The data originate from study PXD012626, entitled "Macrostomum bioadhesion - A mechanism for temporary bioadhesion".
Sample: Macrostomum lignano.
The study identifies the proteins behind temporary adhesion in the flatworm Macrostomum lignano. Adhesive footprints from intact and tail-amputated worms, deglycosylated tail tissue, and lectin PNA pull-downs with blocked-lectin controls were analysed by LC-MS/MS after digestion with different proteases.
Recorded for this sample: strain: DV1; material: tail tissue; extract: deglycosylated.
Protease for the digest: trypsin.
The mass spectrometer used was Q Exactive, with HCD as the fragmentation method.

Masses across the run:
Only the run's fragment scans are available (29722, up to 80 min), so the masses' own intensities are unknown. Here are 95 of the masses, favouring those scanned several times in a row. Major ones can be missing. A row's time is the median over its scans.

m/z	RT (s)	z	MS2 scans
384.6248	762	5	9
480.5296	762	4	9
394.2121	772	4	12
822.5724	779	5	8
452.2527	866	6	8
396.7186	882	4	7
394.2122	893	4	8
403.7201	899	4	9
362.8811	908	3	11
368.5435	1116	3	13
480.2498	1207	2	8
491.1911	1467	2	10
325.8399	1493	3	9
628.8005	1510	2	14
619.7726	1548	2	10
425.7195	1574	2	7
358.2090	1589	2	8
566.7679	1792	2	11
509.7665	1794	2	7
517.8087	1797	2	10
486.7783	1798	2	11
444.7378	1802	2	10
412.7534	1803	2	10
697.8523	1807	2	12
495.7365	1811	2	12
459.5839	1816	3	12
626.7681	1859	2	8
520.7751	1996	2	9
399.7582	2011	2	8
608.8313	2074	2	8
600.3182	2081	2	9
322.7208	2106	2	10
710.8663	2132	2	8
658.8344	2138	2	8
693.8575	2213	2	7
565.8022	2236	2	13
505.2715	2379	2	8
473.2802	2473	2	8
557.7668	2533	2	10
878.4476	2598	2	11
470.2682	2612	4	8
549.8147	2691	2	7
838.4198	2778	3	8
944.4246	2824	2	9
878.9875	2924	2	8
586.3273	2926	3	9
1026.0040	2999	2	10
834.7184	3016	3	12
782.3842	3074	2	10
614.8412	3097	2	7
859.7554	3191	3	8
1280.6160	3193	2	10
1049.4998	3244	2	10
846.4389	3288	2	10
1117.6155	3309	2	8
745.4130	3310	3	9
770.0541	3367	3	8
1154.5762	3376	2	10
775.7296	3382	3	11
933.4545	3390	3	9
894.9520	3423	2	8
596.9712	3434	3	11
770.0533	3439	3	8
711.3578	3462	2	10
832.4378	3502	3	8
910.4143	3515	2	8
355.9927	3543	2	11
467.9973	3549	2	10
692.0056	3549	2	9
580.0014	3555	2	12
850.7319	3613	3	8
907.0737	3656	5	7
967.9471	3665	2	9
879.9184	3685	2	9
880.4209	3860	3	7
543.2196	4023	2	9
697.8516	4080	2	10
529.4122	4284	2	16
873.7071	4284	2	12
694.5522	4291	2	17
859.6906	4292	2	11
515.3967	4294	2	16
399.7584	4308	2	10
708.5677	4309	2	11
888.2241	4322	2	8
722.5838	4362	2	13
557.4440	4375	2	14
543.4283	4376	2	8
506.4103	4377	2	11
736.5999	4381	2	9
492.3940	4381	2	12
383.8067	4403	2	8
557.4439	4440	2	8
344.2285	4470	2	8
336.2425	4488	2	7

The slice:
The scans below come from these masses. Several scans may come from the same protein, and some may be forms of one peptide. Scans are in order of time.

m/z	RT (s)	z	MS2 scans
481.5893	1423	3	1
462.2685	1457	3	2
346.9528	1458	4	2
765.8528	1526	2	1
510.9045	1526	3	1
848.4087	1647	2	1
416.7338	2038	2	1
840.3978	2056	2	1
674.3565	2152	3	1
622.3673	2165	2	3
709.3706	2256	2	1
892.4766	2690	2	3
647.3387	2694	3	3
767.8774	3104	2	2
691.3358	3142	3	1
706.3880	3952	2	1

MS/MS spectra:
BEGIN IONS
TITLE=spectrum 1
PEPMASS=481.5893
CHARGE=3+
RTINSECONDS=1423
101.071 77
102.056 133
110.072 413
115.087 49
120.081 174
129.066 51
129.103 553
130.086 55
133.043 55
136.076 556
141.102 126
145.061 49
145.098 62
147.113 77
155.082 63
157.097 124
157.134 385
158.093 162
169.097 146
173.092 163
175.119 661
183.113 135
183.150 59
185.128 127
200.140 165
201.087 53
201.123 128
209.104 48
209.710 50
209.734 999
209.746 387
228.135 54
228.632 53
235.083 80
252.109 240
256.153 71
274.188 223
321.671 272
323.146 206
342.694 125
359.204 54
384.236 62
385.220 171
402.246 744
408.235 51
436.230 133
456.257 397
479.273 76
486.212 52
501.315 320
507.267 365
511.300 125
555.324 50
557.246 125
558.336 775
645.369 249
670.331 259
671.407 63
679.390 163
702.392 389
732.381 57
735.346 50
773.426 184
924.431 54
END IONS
Interpreted peaks: 175.119 y1, 274.188 y2, 402.246 y3, 501.315 y4, 558.336 y5, 645.369 y6, 702.392 y7, 773.426 y8, 185.128 b2, 436.230 b4, 507.267 b5, 670.331 b6, 158.093 y1-NH3, 384.236 y3-H2O, 385.220 y3-NH3, 342.694 y7-H2O^2, 924.431 b10-H2O, 157.134 a2, 408.235 a4, 479.273 a5, 129.066 int. AG, 129.103 int. GV-CO, 145.061 int. GS, 157.097 int. GV, 200.140 int. IN-CO, 209.104 int. HA, 228.135 int. IN, 252.109 int. NH, 323.146 int. NHA, 486.212 int. NHAY, 101.071 immonium Q, 110.072 immonium H, 136.076 immonium Y
Candidate sequences: {"AINHAYAGSGVQVR": "confident"}

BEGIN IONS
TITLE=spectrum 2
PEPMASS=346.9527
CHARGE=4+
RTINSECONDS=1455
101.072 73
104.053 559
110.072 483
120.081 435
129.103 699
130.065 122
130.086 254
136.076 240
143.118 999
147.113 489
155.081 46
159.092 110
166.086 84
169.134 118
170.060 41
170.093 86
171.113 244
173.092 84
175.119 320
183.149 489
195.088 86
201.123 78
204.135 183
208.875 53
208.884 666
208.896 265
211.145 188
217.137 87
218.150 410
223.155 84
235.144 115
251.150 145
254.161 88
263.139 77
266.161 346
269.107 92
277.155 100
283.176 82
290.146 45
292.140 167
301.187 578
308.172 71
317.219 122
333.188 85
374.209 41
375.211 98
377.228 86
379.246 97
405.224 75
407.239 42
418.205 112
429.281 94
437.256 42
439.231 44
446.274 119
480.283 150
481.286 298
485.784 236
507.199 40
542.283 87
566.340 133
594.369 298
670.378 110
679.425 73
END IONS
Interpreted peaks: 147.113 y1, 204.135 y2, 301.187 y3, 429.281 y4, 566.340 y5, 679.425 y6, 437.256 y8^2, 485.784 y9^2, 171.113 b2, 129.103 y1-H2O, 130.086 y1-NH3, 283.176 y3-H2O, 143.118 a2, 292.140 int. PGH, 308.172 int. GHI, 379.246 int. IHK, 405.224 int. PGHI, 542.283 int. PGHIH, 670.378 int. PGHIHK, 104.053 immonium M, 110.072 immonium H
Candidate sequences: {"IGIMPGHIHKPGK": "confident"}

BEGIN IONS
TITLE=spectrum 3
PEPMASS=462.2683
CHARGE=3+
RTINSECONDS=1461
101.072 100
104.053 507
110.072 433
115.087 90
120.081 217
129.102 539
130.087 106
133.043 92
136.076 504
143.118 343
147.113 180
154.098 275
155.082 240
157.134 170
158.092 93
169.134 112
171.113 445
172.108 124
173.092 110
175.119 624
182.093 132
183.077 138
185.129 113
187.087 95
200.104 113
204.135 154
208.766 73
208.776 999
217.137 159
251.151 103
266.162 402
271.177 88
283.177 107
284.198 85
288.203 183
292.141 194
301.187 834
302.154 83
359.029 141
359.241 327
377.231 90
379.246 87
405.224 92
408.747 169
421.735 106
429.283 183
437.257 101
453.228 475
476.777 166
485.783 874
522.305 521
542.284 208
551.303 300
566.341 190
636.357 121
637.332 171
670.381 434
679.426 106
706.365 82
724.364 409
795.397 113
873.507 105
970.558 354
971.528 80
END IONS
The same neutral mass as scan 2, at another charge and at about the same time. The peaks in common include scan 2's y1, y2, y3, y4, y5, y6, y8^2 and y9^2.
Interpreted peaks: 147.113 y1, 204.135 y2, 301.187 y3, 429.283 y4, 566.341 y5, 679.426 y6, 408.747 y7^2, 873.507 y8, 437.257 y8^2, 970.558 y9, 485.783 y9^2, 551.303 y10^2, 636.357 y12^2, 171.113 b2, 284.198 b3, 706.365 b7, 129.102 y1-H2O, 130.087 y1-NH3, 283.177 y3-H2O, 143.118 a2, 292.141 int. PGH, 302.154 int. GIM, 379.246 int. IHK, 405.224 int. PGHI, 542.284 int. PGHIH, 670.381 int. PGHIHK, 104.053 immonium M, 110.072 immonium H
Candidate sequences: {"IGIMPGHIHKPGK": "confident"}
Likely interfering peptide: QASDYALR/2 at m/z 462.23, with 175.119 y1, 200.104 b2, 288.203 y2, 359.241 y3, 522.305 y4, 637.332 y5, 724.364 y6, 795.397 y7

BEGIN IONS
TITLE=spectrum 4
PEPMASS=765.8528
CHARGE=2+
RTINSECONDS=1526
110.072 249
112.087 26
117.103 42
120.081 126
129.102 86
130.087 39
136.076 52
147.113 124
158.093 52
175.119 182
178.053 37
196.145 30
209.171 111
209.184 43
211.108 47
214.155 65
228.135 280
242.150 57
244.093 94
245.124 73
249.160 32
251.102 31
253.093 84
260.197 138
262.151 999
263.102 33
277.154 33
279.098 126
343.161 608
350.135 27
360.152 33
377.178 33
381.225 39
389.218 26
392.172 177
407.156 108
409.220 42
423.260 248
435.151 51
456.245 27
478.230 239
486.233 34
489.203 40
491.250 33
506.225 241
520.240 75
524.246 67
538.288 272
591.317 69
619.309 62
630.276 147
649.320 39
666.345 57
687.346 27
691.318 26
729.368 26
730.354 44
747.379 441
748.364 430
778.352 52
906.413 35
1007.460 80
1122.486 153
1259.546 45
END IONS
Interpreted peaks: 175.119 y1, 392.172 y3, 691.318 y6, 778.352 y7, 906.413 y8, 1007.460 y9, 1122.486 y10, 1259.546 y11, 630.276 y11^2, 409.220 b4, 524.246 b5, 377.178 b7^2, 158.093 y1-NH3, 381.225 a4, 110.072 immonium H, 112.087 immonium R-NH3
Candidate sequences: {"SAIHDTQSALDGC(+57.02)R": "confident"}

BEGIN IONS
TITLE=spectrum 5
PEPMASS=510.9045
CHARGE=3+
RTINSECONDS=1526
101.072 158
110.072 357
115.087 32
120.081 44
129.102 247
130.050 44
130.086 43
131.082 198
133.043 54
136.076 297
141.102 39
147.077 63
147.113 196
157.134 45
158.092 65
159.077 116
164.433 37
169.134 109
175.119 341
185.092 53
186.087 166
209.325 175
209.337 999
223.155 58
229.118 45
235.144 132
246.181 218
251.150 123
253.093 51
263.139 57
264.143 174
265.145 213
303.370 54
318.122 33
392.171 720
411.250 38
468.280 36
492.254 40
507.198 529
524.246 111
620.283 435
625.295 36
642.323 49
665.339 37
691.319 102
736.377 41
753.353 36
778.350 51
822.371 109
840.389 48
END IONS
The same neutral mass as scan 4, in a different charge state and at about the same time. Recurring here: that scan's b5, y1, y3, y6 and y7.
Interpreted peaks: 175.119 y1, 392.171 y3, 507.198 y4, 620.283 y5, 691.319 y6, 778.350 y7, 159.077 b2, 524.246 b5, 625.295 b6, 753.353 b7, 840.389 b8, 158.092 y1-NH3, 318.122 y2-NH3, 822.371 b8-H2O, 131.082 a2, 223.155 int. IH-CO, 229.118 int. LD, 251.150 int. IH, 253.093 int. HD, 101.072 immonium Q, 110.072 immonium H, 133.043 immonium C(cam)
Candidate sequences: {"SAIHDTQSALDGC(+57.02)R": "confident"}

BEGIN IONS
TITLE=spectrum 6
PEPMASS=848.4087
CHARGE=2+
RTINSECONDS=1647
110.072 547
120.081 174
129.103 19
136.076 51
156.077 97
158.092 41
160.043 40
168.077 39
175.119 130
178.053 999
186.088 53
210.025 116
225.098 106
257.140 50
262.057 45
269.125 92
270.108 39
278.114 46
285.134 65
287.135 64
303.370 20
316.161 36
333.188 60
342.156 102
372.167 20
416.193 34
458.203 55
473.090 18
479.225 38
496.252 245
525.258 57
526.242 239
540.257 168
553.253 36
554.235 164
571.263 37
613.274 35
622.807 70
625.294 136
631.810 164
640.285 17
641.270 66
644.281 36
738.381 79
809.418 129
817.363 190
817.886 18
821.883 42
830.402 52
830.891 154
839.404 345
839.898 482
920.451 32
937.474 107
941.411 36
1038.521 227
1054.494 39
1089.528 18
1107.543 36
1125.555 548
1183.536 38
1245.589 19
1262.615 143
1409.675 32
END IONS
Interpreted peaks: 175.119 y1, 333.188 y3, 496.252 y4, 625.294 y5, 738.381 y6, 809.418 y7, 937.474 y8, 1038.521 y9, 1125.555 y10, 1262.615 y11, 631.810 y11^2, 1409.675 y12, 186.088 b2, 287.135 b3, 571.263 b5, 316.161 y3-NH3, 479.225 y4-NH3, 920.451 y8-NH3, 1107.543 y10-H2O, 1245.589 y11-NH3, 622.807 y11-H2O^2, 168.077 b2-H2O, 269.125 b3-H2O, 270.108 b3-NH3, 416.193 b4-H2O, 553.253 b5-H2O, 554.235 b5-NH3, 640.285 b6-H2O, 641.270 b6-NH3, 941.411 b9-NH3, 1054.494 b10-NH3, 1183.536 b11-NH3, 158.092 a2, 839.404 prec-H2O^2, 839.898 prec-NH3^2, 225.098 int. HS, 257.140 int. FH-CO, 285.134 int. FH, 372.167 int. FHS, 110.072 immonium H, 120.081 immonium F, 136.076 immonium Y
Candidate sequences: {"QGTFHSTQAIEYGTR": "confident"}

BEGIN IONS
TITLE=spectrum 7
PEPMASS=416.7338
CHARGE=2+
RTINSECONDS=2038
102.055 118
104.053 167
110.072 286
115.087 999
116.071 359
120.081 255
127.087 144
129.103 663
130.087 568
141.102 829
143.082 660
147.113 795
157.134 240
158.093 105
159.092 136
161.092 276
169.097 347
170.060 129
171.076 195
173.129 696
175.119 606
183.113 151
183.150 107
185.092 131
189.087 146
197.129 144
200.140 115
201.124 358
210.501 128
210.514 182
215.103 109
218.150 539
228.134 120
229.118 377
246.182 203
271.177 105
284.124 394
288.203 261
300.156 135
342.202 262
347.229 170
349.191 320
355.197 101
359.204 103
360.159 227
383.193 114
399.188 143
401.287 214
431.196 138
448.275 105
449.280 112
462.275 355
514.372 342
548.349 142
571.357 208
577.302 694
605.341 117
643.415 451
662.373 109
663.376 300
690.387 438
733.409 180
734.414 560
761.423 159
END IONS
Interpreted peaks: 147.113 y1, 218.150 y2, 349.191 y3, 462.275 y4, 577.302 y5, 690.387 y6, 761.423 y7, 143.082 b2, 129.103 y1-H2O, 130.087 y1-NH3, 200.140 y2-H2O, 201.124 y2-NH3, 115.087 a2, 300.156 int. AID, 342.202 int. IDL, 360.159 int. DLM, 431.196 int. DLMA, 104.053 immonium M
Candidate sequences: {"AAIDLMAK": "confident"}

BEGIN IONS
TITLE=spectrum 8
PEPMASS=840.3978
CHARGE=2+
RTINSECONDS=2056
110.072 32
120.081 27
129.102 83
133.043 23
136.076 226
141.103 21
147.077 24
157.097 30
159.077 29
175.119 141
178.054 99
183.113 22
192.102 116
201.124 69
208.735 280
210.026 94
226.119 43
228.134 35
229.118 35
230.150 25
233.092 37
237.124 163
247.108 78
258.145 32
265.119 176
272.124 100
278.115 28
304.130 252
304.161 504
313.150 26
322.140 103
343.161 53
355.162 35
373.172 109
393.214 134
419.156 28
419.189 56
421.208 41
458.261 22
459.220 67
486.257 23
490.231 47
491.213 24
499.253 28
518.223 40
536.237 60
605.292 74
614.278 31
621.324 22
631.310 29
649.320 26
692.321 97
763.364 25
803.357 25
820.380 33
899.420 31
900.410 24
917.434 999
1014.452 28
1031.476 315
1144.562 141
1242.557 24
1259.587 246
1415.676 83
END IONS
Interpreted peaks: 175.119 y1, 304.161 y2, 419.189 y3, 605.292 y5, 692.321 y6, 820.380 y7, 917.434 y8, 459.220 y8^2, 1031.476 y9, 1144.562 y10, 1259.587 y11, 1415.676 y13, 265.119 b2, 322.140 b3, 421.208 b4, 536.237 b5, 649.320 b6, 763.364 b7, 803.357 y7-NH3, 899.420 y8-H2O, 900.410 y8-NH3, 1014.452 y9-NH3, 1242.557 y11-NH3, 247.108 b2-H2O, 304.130 b3-H2O, 518.223 b5-H2O, 631.310 b6-H2O, 237.124 a2, 393.214 a4, 621.324 a6, 129.102 int. GV-CO, 157.097 int. GV, 159.077 int. TG, 201.124 int. DL-CO, 226.119 int. PQ, 228.134 int. LN, 229.118 int. DL, 258.145 int. TGV, 272.124 int. GVD, 313.150 int. PQS, 343.161 int. DLN, 373.172 int. TGVD, 499.253 int. PQSSV, 614.278 int. PQSSVD, 136.076 immonium Y
Candidate sequences: {"YTGVDLNPQSSVDER": "confident"}

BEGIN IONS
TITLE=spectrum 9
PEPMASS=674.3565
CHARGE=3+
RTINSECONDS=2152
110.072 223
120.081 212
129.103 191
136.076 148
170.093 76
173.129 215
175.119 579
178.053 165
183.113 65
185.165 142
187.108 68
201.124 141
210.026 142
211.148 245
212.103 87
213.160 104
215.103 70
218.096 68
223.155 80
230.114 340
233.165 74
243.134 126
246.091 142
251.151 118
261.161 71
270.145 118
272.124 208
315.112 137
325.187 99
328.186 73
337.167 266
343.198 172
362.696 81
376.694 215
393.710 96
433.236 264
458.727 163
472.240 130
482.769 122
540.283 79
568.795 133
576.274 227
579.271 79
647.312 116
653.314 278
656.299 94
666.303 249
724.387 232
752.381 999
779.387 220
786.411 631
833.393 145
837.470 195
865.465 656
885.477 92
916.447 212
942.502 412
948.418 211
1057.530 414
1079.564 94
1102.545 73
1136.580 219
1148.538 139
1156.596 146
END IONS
Interpreted peaks: 175.119 y1, 576.274 y5, 337.167 y6^2, 786.411 y7, 393.710 y7^2, 885.477 y8, 942.502 y9, 1057.530 y10, 1156.596 y11, 653.314 b9, 752.381 b10, 376.694 b10^2, 865.465 b11, 433.236 b11^2, 482.769 b12^2, 1079.564 b13, 540.283 b13^2, 1136.580 b14, 568.795 b14^2, 656.299 y6-NH3, 724.387 a10, 837.470 a11, 185.165 int. VI-CO, 187.108 int. VD-CO, 212.103 int. PN, 213.160 int. VI, 215.103 int. VD, 272.124 int. VDG, 325.187 int. LPN, 328.186 int. IVD
Candidate sequences: {"RPGGGGGGGVIVDGVLPNSAER": "probable"}

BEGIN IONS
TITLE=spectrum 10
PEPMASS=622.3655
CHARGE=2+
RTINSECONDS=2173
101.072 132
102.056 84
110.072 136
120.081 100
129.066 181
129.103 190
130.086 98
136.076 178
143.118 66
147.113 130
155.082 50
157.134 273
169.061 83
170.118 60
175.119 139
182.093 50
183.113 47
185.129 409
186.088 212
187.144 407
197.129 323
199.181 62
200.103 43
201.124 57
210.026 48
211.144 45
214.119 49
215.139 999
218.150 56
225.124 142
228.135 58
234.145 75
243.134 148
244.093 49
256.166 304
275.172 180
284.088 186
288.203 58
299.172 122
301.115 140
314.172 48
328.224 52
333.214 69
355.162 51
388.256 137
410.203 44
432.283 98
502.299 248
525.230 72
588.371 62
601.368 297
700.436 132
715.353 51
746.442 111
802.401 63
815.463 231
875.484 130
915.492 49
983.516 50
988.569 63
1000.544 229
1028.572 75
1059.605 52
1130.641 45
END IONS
Interpreted peaks: 147.113 y1, 234.145 y2, 333.214 y3, 432.283 y4, 588.371 y6, 746.442 y8, 875.484 y9, 988.569 y10, 1059.605 y11, 1130.641 y12, 185.129 b2, 256.166 b3, 129.103 y1-H2O, 130.086 y1-NH3, 157.134 a2, 228.135 int. AGV, 314.172 int. ALE, 102.056 immonium E
Candidate sequences: {"IAALESAGVVVSK": "confident"}

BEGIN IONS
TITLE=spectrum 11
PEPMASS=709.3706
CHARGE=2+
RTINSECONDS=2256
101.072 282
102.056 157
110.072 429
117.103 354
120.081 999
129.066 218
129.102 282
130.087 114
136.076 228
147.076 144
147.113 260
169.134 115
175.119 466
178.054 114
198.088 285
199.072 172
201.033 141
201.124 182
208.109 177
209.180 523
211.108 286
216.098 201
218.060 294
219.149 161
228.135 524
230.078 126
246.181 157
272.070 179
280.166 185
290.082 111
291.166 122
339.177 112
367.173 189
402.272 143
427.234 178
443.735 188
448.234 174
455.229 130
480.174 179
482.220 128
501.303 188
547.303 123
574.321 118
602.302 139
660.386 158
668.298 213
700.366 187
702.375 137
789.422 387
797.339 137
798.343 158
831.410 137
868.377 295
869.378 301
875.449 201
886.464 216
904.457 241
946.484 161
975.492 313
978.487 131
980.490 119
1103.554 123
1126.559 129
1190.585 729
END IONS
Interpreted peaks: 147.113 y1, 246.181 y2, 402.272 y4, 574.321 y6, 875.449 y9, 946.484 y10, 129.102 y1-H2O, 130.087 y1-NH3, 208.109 b2-H2O, 455.229 b4-NH3, 101.072 a1, 700.366 prec-H2O^2, 230.078 int. GDG, 120.081 immonium F
Candidate sequences: {"QPVFASDVGDGVVK": "probable"}

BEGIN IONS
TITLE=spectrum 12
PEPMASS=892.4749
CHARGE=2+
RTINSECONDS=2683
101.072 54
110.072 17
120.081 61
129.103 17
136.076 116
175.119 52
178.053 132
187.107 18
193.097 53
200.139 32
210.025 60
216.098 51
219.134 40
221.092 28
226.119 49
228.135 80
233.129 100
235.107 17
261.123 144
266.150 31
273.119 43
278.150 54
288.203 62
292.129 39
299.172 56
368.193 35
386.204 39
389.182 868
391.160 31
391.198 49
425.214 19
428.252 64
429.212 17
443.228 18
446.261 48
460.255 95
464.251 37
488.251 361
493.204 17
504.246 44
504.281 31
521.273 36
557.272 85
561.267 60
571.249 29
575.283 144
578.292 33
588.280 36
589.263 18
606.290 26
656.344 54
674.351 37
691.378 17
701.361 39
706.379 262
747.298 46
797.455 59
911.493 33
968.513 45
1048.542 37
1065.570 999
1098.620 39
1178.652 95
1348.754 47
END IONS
Interpreted peaks: 175.119 y1, 288.203 y2, 504.281 y4, 797.455 y7, 911.493 y9, 968.513 y10, 1065.570 y11, 1178.652 y12, 1348.754 y14, 221.092 b2, 493.204 b5, 606.290 b6, 1048.542 y11-NH3, 588.280 b6-H2O, 589.263 b6-NH3, 701.361 b7-H2O, 193.097 a2, 578.292 a6, 273.119 int. SQG, 299.172 int. QGL, 386.204 int. SQGL, 101.072 immonium Q, 136.076 immonium Y
Candidate sequences: {"GYSQGLLPGGGPPVSELR": "confident"}

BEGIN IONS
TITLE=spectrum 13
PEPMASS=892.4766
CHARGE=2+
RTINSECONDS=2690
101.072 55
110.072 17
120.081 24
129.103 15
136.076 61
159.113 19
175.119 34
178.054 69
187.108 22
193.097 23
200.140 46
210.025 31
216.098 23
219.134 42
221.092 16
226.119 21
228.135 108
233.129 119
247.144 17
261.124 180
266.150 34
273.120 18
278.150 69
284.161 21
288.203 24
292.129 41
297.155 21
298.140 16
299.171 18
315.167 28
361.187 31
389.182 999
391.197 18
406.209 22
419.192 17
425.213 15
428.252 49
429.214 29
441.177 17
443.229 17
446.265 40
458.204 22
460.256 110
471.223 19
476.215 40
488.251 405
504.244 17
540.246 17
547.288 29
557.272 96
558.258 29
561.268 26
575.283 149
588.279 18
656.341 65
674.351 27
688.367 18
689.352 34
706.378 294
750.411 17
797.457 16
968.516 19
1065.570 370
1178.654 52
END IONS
Same precursor as scan 12 and at about the same time. Recurring here: scan 12's b2, y1, y2, y7, y10, y11 and y12.
Interpreted peaks: 175.119 y1, 288.203 y2, 797.457 y7, 968.516 y10, 1065.570 y11, 1178.654 y12, 221.092 b2, 588.279 b6-H2O, 193.097 a2, 101.072 immonium Q, 136.076 immonium Y
Candidate sequences: {"GYSQGLLPGGGPPVSELR": "probable"}

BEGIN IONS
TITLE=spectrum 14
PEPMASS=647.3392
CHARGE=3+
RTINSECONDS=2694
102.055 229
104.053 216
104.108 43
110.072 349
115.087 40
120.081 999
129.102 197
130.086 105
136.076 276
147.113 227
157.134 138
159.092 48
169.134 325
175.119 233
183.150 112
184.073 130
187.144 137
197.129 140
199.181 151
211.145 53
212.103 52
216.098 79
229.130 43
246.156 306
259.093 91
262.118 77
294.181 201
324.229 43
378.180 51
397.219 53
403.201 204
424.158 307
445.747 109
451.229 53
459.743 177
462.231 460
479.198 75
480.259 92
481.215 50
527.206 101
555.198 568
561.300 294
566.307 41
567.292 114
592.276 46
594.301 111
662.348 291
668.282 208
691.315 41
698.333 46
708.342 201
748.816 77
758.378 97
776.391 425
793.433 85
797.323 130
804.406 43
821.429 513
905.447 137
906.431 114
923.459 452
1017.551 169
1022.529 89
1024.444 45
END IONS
Interpreted peaks: 175.119 y1, 246.156 y2, 462.231 y4, 561.300 y5, 662.348 y6, 776.391 y7, 923.459 y8, 1022.529 y9, 481.215 b5, 594.301 b6, 708.342 b7, 821.429 b8, 459.743 b9^2, 1017.551 b10, 229.130 y2-NH3, 758.378 y7-H2O, 905.447 y8-H2O, 906.431 y8-NH3, 691.315 b7-NH3, 804.406 b8-NH3, 451.229 b9-NH3^2, 566.307 a6, 793.433 a8, 169.134 int. PV-CO, 183.150 int. LP-CO, 197.129 int. PV, 211.145 int. LP, 216.098 int. NT, 262.118 int. FN, 480.259 int. QTHL, 102.055 immonium E, 110.072 immonium H, 120.081 immonium F
Candidate sequences: {"GGQTHLNLPVFNTVSEAR": "confident"}

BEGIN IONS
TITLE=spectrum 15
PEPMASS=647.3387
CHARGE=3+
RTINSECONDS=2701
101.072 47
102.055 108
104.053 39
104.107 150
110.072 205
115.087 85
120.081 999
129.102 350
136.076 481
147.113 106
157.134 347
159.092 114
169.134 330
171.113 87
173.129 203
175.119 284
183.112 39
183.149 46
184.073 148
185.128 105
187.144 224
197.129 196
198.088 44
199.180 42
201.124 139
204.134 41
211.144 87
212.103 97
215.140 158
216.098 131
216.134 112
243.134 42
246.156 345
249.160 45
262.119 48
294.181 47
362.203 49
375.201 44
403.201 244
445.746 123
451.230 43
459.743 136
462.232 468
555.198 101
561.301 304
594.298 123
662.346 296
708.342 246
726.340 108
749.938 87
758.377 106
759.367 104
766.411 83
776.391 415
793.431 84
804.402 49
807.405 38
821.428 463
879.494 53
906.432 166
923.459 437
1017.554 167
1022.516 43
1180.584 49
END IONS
Same precursor as scan 14 and at about the same time. Recurring here: that scan's b10, y1, y2, y4, y5, y6, y7 and y8.
Interpreted peaks: 175.119 y1, 246.156 y2, 375.201 y3, 462.232 y4, 561.301 y5, 662.346 y6, 776.391 y7, 923.459 y8, 594.298 b6, 708.342 b7, 821.428 b8, 459.743 b9^2, 1017.554 b10, 758.377 y7-H2O, 759.367 y7-NH3, 906.432 y8-NH3, 804.402 b8-NH3, 451.230 b9-NH3^2, 793.431 a8, 169.134 int. PV-CO, 173.129 int. TV-CO, 183.112 int. TV-H2O, 183.149 int. LP-CO, 197.129 int. PV, 198.088 int. NT-H2O, 201.124 int. TV, 211.144 int. LP, 216.098 int. NT, 262.119 int. FN, 101.072 immonium Q, 102.055 immonium E, 110.072 immonium H, 120.081 immonium F
Candidate sequences: {"GGQTHLNLPVFNTVSEAR": "confident"}

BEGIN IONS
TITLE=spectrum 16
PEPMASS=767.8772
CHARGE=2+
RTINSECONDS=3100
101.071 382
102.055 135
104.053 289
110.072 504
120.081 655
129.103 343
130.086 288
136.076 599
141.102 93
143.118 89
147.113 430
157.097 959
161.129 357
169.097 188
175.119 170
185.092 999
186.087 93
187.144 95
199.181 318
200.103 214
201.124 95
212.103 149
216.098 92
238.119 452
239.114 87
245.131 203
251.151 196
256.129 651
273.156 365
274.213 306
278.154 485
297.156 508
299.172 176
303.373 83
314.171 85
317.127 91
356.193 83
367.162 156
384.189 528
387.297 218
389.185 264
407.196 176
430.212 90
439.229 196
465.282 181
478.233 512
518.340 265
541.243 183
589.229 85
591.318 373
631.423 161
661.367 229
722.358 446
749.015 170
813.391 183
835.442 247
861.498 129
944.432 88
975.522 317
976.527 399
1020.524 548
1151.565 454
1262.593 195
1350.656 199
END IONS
Interpreted peaks: 147.113 y1, 278.154 y2, 407.196 y3, 478.233 y4, 591.318 y5, 722.358 y6, 835.442 y7, 1020.524 y9, 1151.565 y10, 1350.656 y12, 185.092 b2, 256.129 b3, 384.189 b4, 813.391 b8, 944.432 b9, 129.103 y1-H2O, 130.086 y1-NH3, 389.185 y3-H2O, 1262.593 y11-NH3, 238.119 b3-H2O, 367.162 b4-NH3, 157.097 a2, 356.193 a4, 141.102 int. PA-CO, 169.097 int. PA, 186.087 int. GQ, 200.103 int. AQ, 245.131 int. LM, 297.156 int. PAQ, 299.172 int. GQL, 314.171 int. LAE, 317.127 int. QMG, 430.212 int. MGQL, 101.071 immonium Q, 102.055 immonium E, 104.053 immonium M
Candidate sequences: {"SPAQMGQLMLAEMK": "confident"}

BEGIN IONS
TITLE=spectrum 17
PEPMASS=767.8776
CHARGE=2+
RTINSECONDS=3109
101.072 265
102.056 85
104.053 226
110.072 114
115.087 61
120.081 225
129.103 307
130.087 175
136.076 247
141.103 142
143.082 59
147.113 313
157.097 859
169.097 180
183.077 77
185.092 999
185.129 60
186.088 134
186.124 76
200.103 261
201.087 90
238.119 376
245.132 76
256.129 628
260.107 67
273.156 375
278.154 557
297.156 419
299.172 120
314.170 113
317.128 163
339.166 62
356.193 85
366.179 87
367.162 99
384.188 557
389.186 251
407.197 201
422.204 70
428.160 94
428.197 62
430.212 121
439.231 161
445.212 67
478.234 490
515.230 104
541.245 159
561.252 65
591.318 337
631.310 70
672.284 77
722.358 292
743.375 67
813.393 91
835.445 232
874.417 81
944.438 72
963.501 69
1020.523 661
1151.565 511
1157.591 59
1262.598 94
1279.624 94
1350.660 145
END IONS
Same precursor as scan 16 and at about the same time. The peaks in common include scan 16's y3, y4, y5, y6, y7, y9, y10 and y12.
Interpreted peaks: 147.113 y1, 278.154 y2, 407.197 y3, 478.234 y4, 591.318 y5, 722.358 y6, 835.445 y7, 963.501 y8, 1020.523 y9, 1151.565 y10, 1279.624 y11, 1350.660 y12, 185.092 b2, 256.129 b3, 384.188 b4, 515.230 b5, 813.393 b8, 944.438 b9, 129.103 y1-H2O, 130.087 y1-NH3, 389.186 y3-H2O, 1262.598 y11-NH3, 631.310 y11-H2O^2, 238.119 b3-H2O, 366.179 b4-H2O, 367.162 b4-NH3, 157.097 a2, 356.193 a4, 141.103 int. PA-CO, 169.097 int. PA, 183.077 int. AE-H2O, 185.129 int. LA, 186.088 int. GQ, 200.103 int. AQ, 201.087 int. AE, 245.132 int. LM, 260.107 int. QM, 297.156 int. PAQ, 299.172 int. GQL, 314.170 int. LAE, 317.128 int. QMG, 428.197 int. PAQM, 430.212 int. MGQL, 445.212 int. MLAE, 101.072 immonium Q, 102.056 immonium E, 104.053 immonium M
Candidate sequences: {"SPAQMGQLMLAEMK": "confident"}

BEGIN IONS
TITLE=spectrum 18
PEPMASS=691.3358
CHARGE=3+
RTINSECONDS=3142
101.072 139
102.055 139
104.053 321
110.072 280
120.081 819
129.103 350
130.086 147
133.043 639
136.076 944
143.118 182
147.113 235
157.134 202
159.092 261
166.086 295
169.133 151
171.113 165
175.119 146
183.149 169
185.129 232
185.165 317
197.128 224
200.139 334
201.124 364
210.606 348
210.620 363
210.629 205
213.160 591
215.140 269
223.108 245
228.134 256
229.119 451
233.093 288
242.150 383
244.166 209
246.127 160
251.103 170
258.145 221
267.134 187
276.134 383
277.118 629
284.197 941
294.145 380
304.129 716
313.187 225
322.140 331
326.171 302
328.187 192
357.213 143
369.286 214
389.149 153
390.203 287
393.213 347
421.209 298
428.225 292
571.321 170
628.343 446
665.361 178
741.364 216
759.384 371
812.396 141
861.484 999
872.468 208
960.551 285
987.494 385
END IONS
Interpreted peaks: 147.113 y1, 428.225 y4, 628.343 y6, 759.384 y7, 872.468 y8, 987.494 y9, 741.364 b7, 812.396 b8, 129.103 y1-H2O, 130.086 y1-NH3, 104.053 immonium M, 110.072 immonium H, 133.043 immonium C(cam)
Candidate sequences: {"MPIDVNAAC(+57.02)IDLMSISGHK": "probable"}

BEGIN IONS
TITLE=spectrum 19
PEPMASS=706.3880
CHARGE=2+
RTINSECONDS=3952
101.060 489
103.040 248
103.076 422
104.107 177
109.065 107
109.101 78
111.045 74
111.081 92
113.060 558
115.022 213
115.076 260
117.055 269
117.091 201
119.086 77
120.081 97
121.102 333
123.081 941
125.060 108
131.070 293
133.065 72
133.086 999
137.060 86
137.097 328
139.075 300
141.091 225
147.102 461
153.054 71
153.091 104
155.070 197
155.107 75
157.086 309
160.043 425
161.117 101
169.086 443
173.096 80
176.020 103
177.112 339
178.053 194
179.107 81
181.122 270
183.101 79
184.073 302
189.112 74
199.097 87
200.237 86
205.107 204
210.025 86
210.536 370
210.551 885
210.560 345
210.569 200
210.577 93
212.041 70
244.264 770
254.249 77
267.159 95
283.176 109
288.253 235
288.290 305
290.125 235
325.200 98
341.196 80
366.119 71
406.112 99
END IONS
Interpreted peaks: no ion series assigned
Candidate sequences: no confident match

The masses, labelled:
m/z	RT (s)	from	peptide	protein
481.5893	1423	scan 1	AINHAYAGSGVQVR	Uncharacterized protein (A0A267EJX7)
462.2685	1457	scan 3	IGIMPGHIHKPGK	CoA_binding domain-containing protein (A0A1I8FEZ0)
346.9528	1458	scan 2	IGIMPGHIHKPGK	CoA_binding domain-containing protein (A0A1I8FEZ0)
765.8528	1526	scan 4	SAIHDTQSALDGC(+57.02)R	Uncharacterized protein (A0A267EJX7)
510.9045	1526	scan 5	SAIHDTQSALDGC(+57.02)R	Uncharacterized protein (A0A267EJX7)
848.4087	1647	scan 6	QGTFHSTQAIEYGTR	CoA_binding domain-containing protein (A0A1I8FEZ0)
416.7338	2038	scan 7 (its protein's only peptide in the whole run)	AAIDLMAK	Reverse transcriptase domain-containing protein (A0A1I8JFL3) (rests on one peptide)
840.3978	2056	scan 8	YTGVDLNPQSSVDER	Uncharacterized protein (A0A267EJX7)
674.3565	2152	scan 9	RPGGGGGGGVIVDGVLPNSAER	Uncharacterized protein (A0A267EJX7)
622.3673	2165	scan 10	IAALESAGVVVSK	CoA_binding domain-containing protein (A0A1I8FEZ0)
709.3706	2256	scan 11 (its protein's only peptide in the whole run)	QPVFASDVGDGVVK	NADH dehydrogenase [ubiquinone] 1 alpha subcomplex subunit 9, mitochondrial (A0A267G502) (rests on one peptide)
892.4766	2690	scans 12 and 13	GYSQGLLPGGGPPVSELR	Uncharacterized protein (A0A267EJX7)
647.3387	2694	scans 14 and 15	GGQTHLNLPVFNTVSEAR	CoA_binding domain-containing protein (A0A1I8FEZ0)
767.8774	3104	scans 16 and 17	SPAQMGQLMLAEMK	CoA_binding domain-containing protein (A0A1I8FEZ0)
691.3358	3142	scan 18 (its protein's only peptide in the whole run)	MPIDVNAAC(+57.02)IDLMSISGHK	cysteine desulfurase (A0A1I8GC69) (rests on one peptide)
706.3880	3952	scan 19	unassigned	-

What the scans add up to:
- Scans 1, 4, 5, 8, 9, 12 and 13: 5 peptides of Uncharacterized protein (BOX15_Mlig011550g1, A0A267EJX7). These scans cover residues 114-127, 156-169, 178-199, 244-258 and 297-314 of its 333 residues.
- Scans 2, 3, 6, 10, 14, 15, 16 and 17: 5 peptides of CoA_binding domain-containing protein (A0A1I8FEZ0). These scans cover residues 88-102, 112-129, 204-216 and 332-358 of its 363 residues.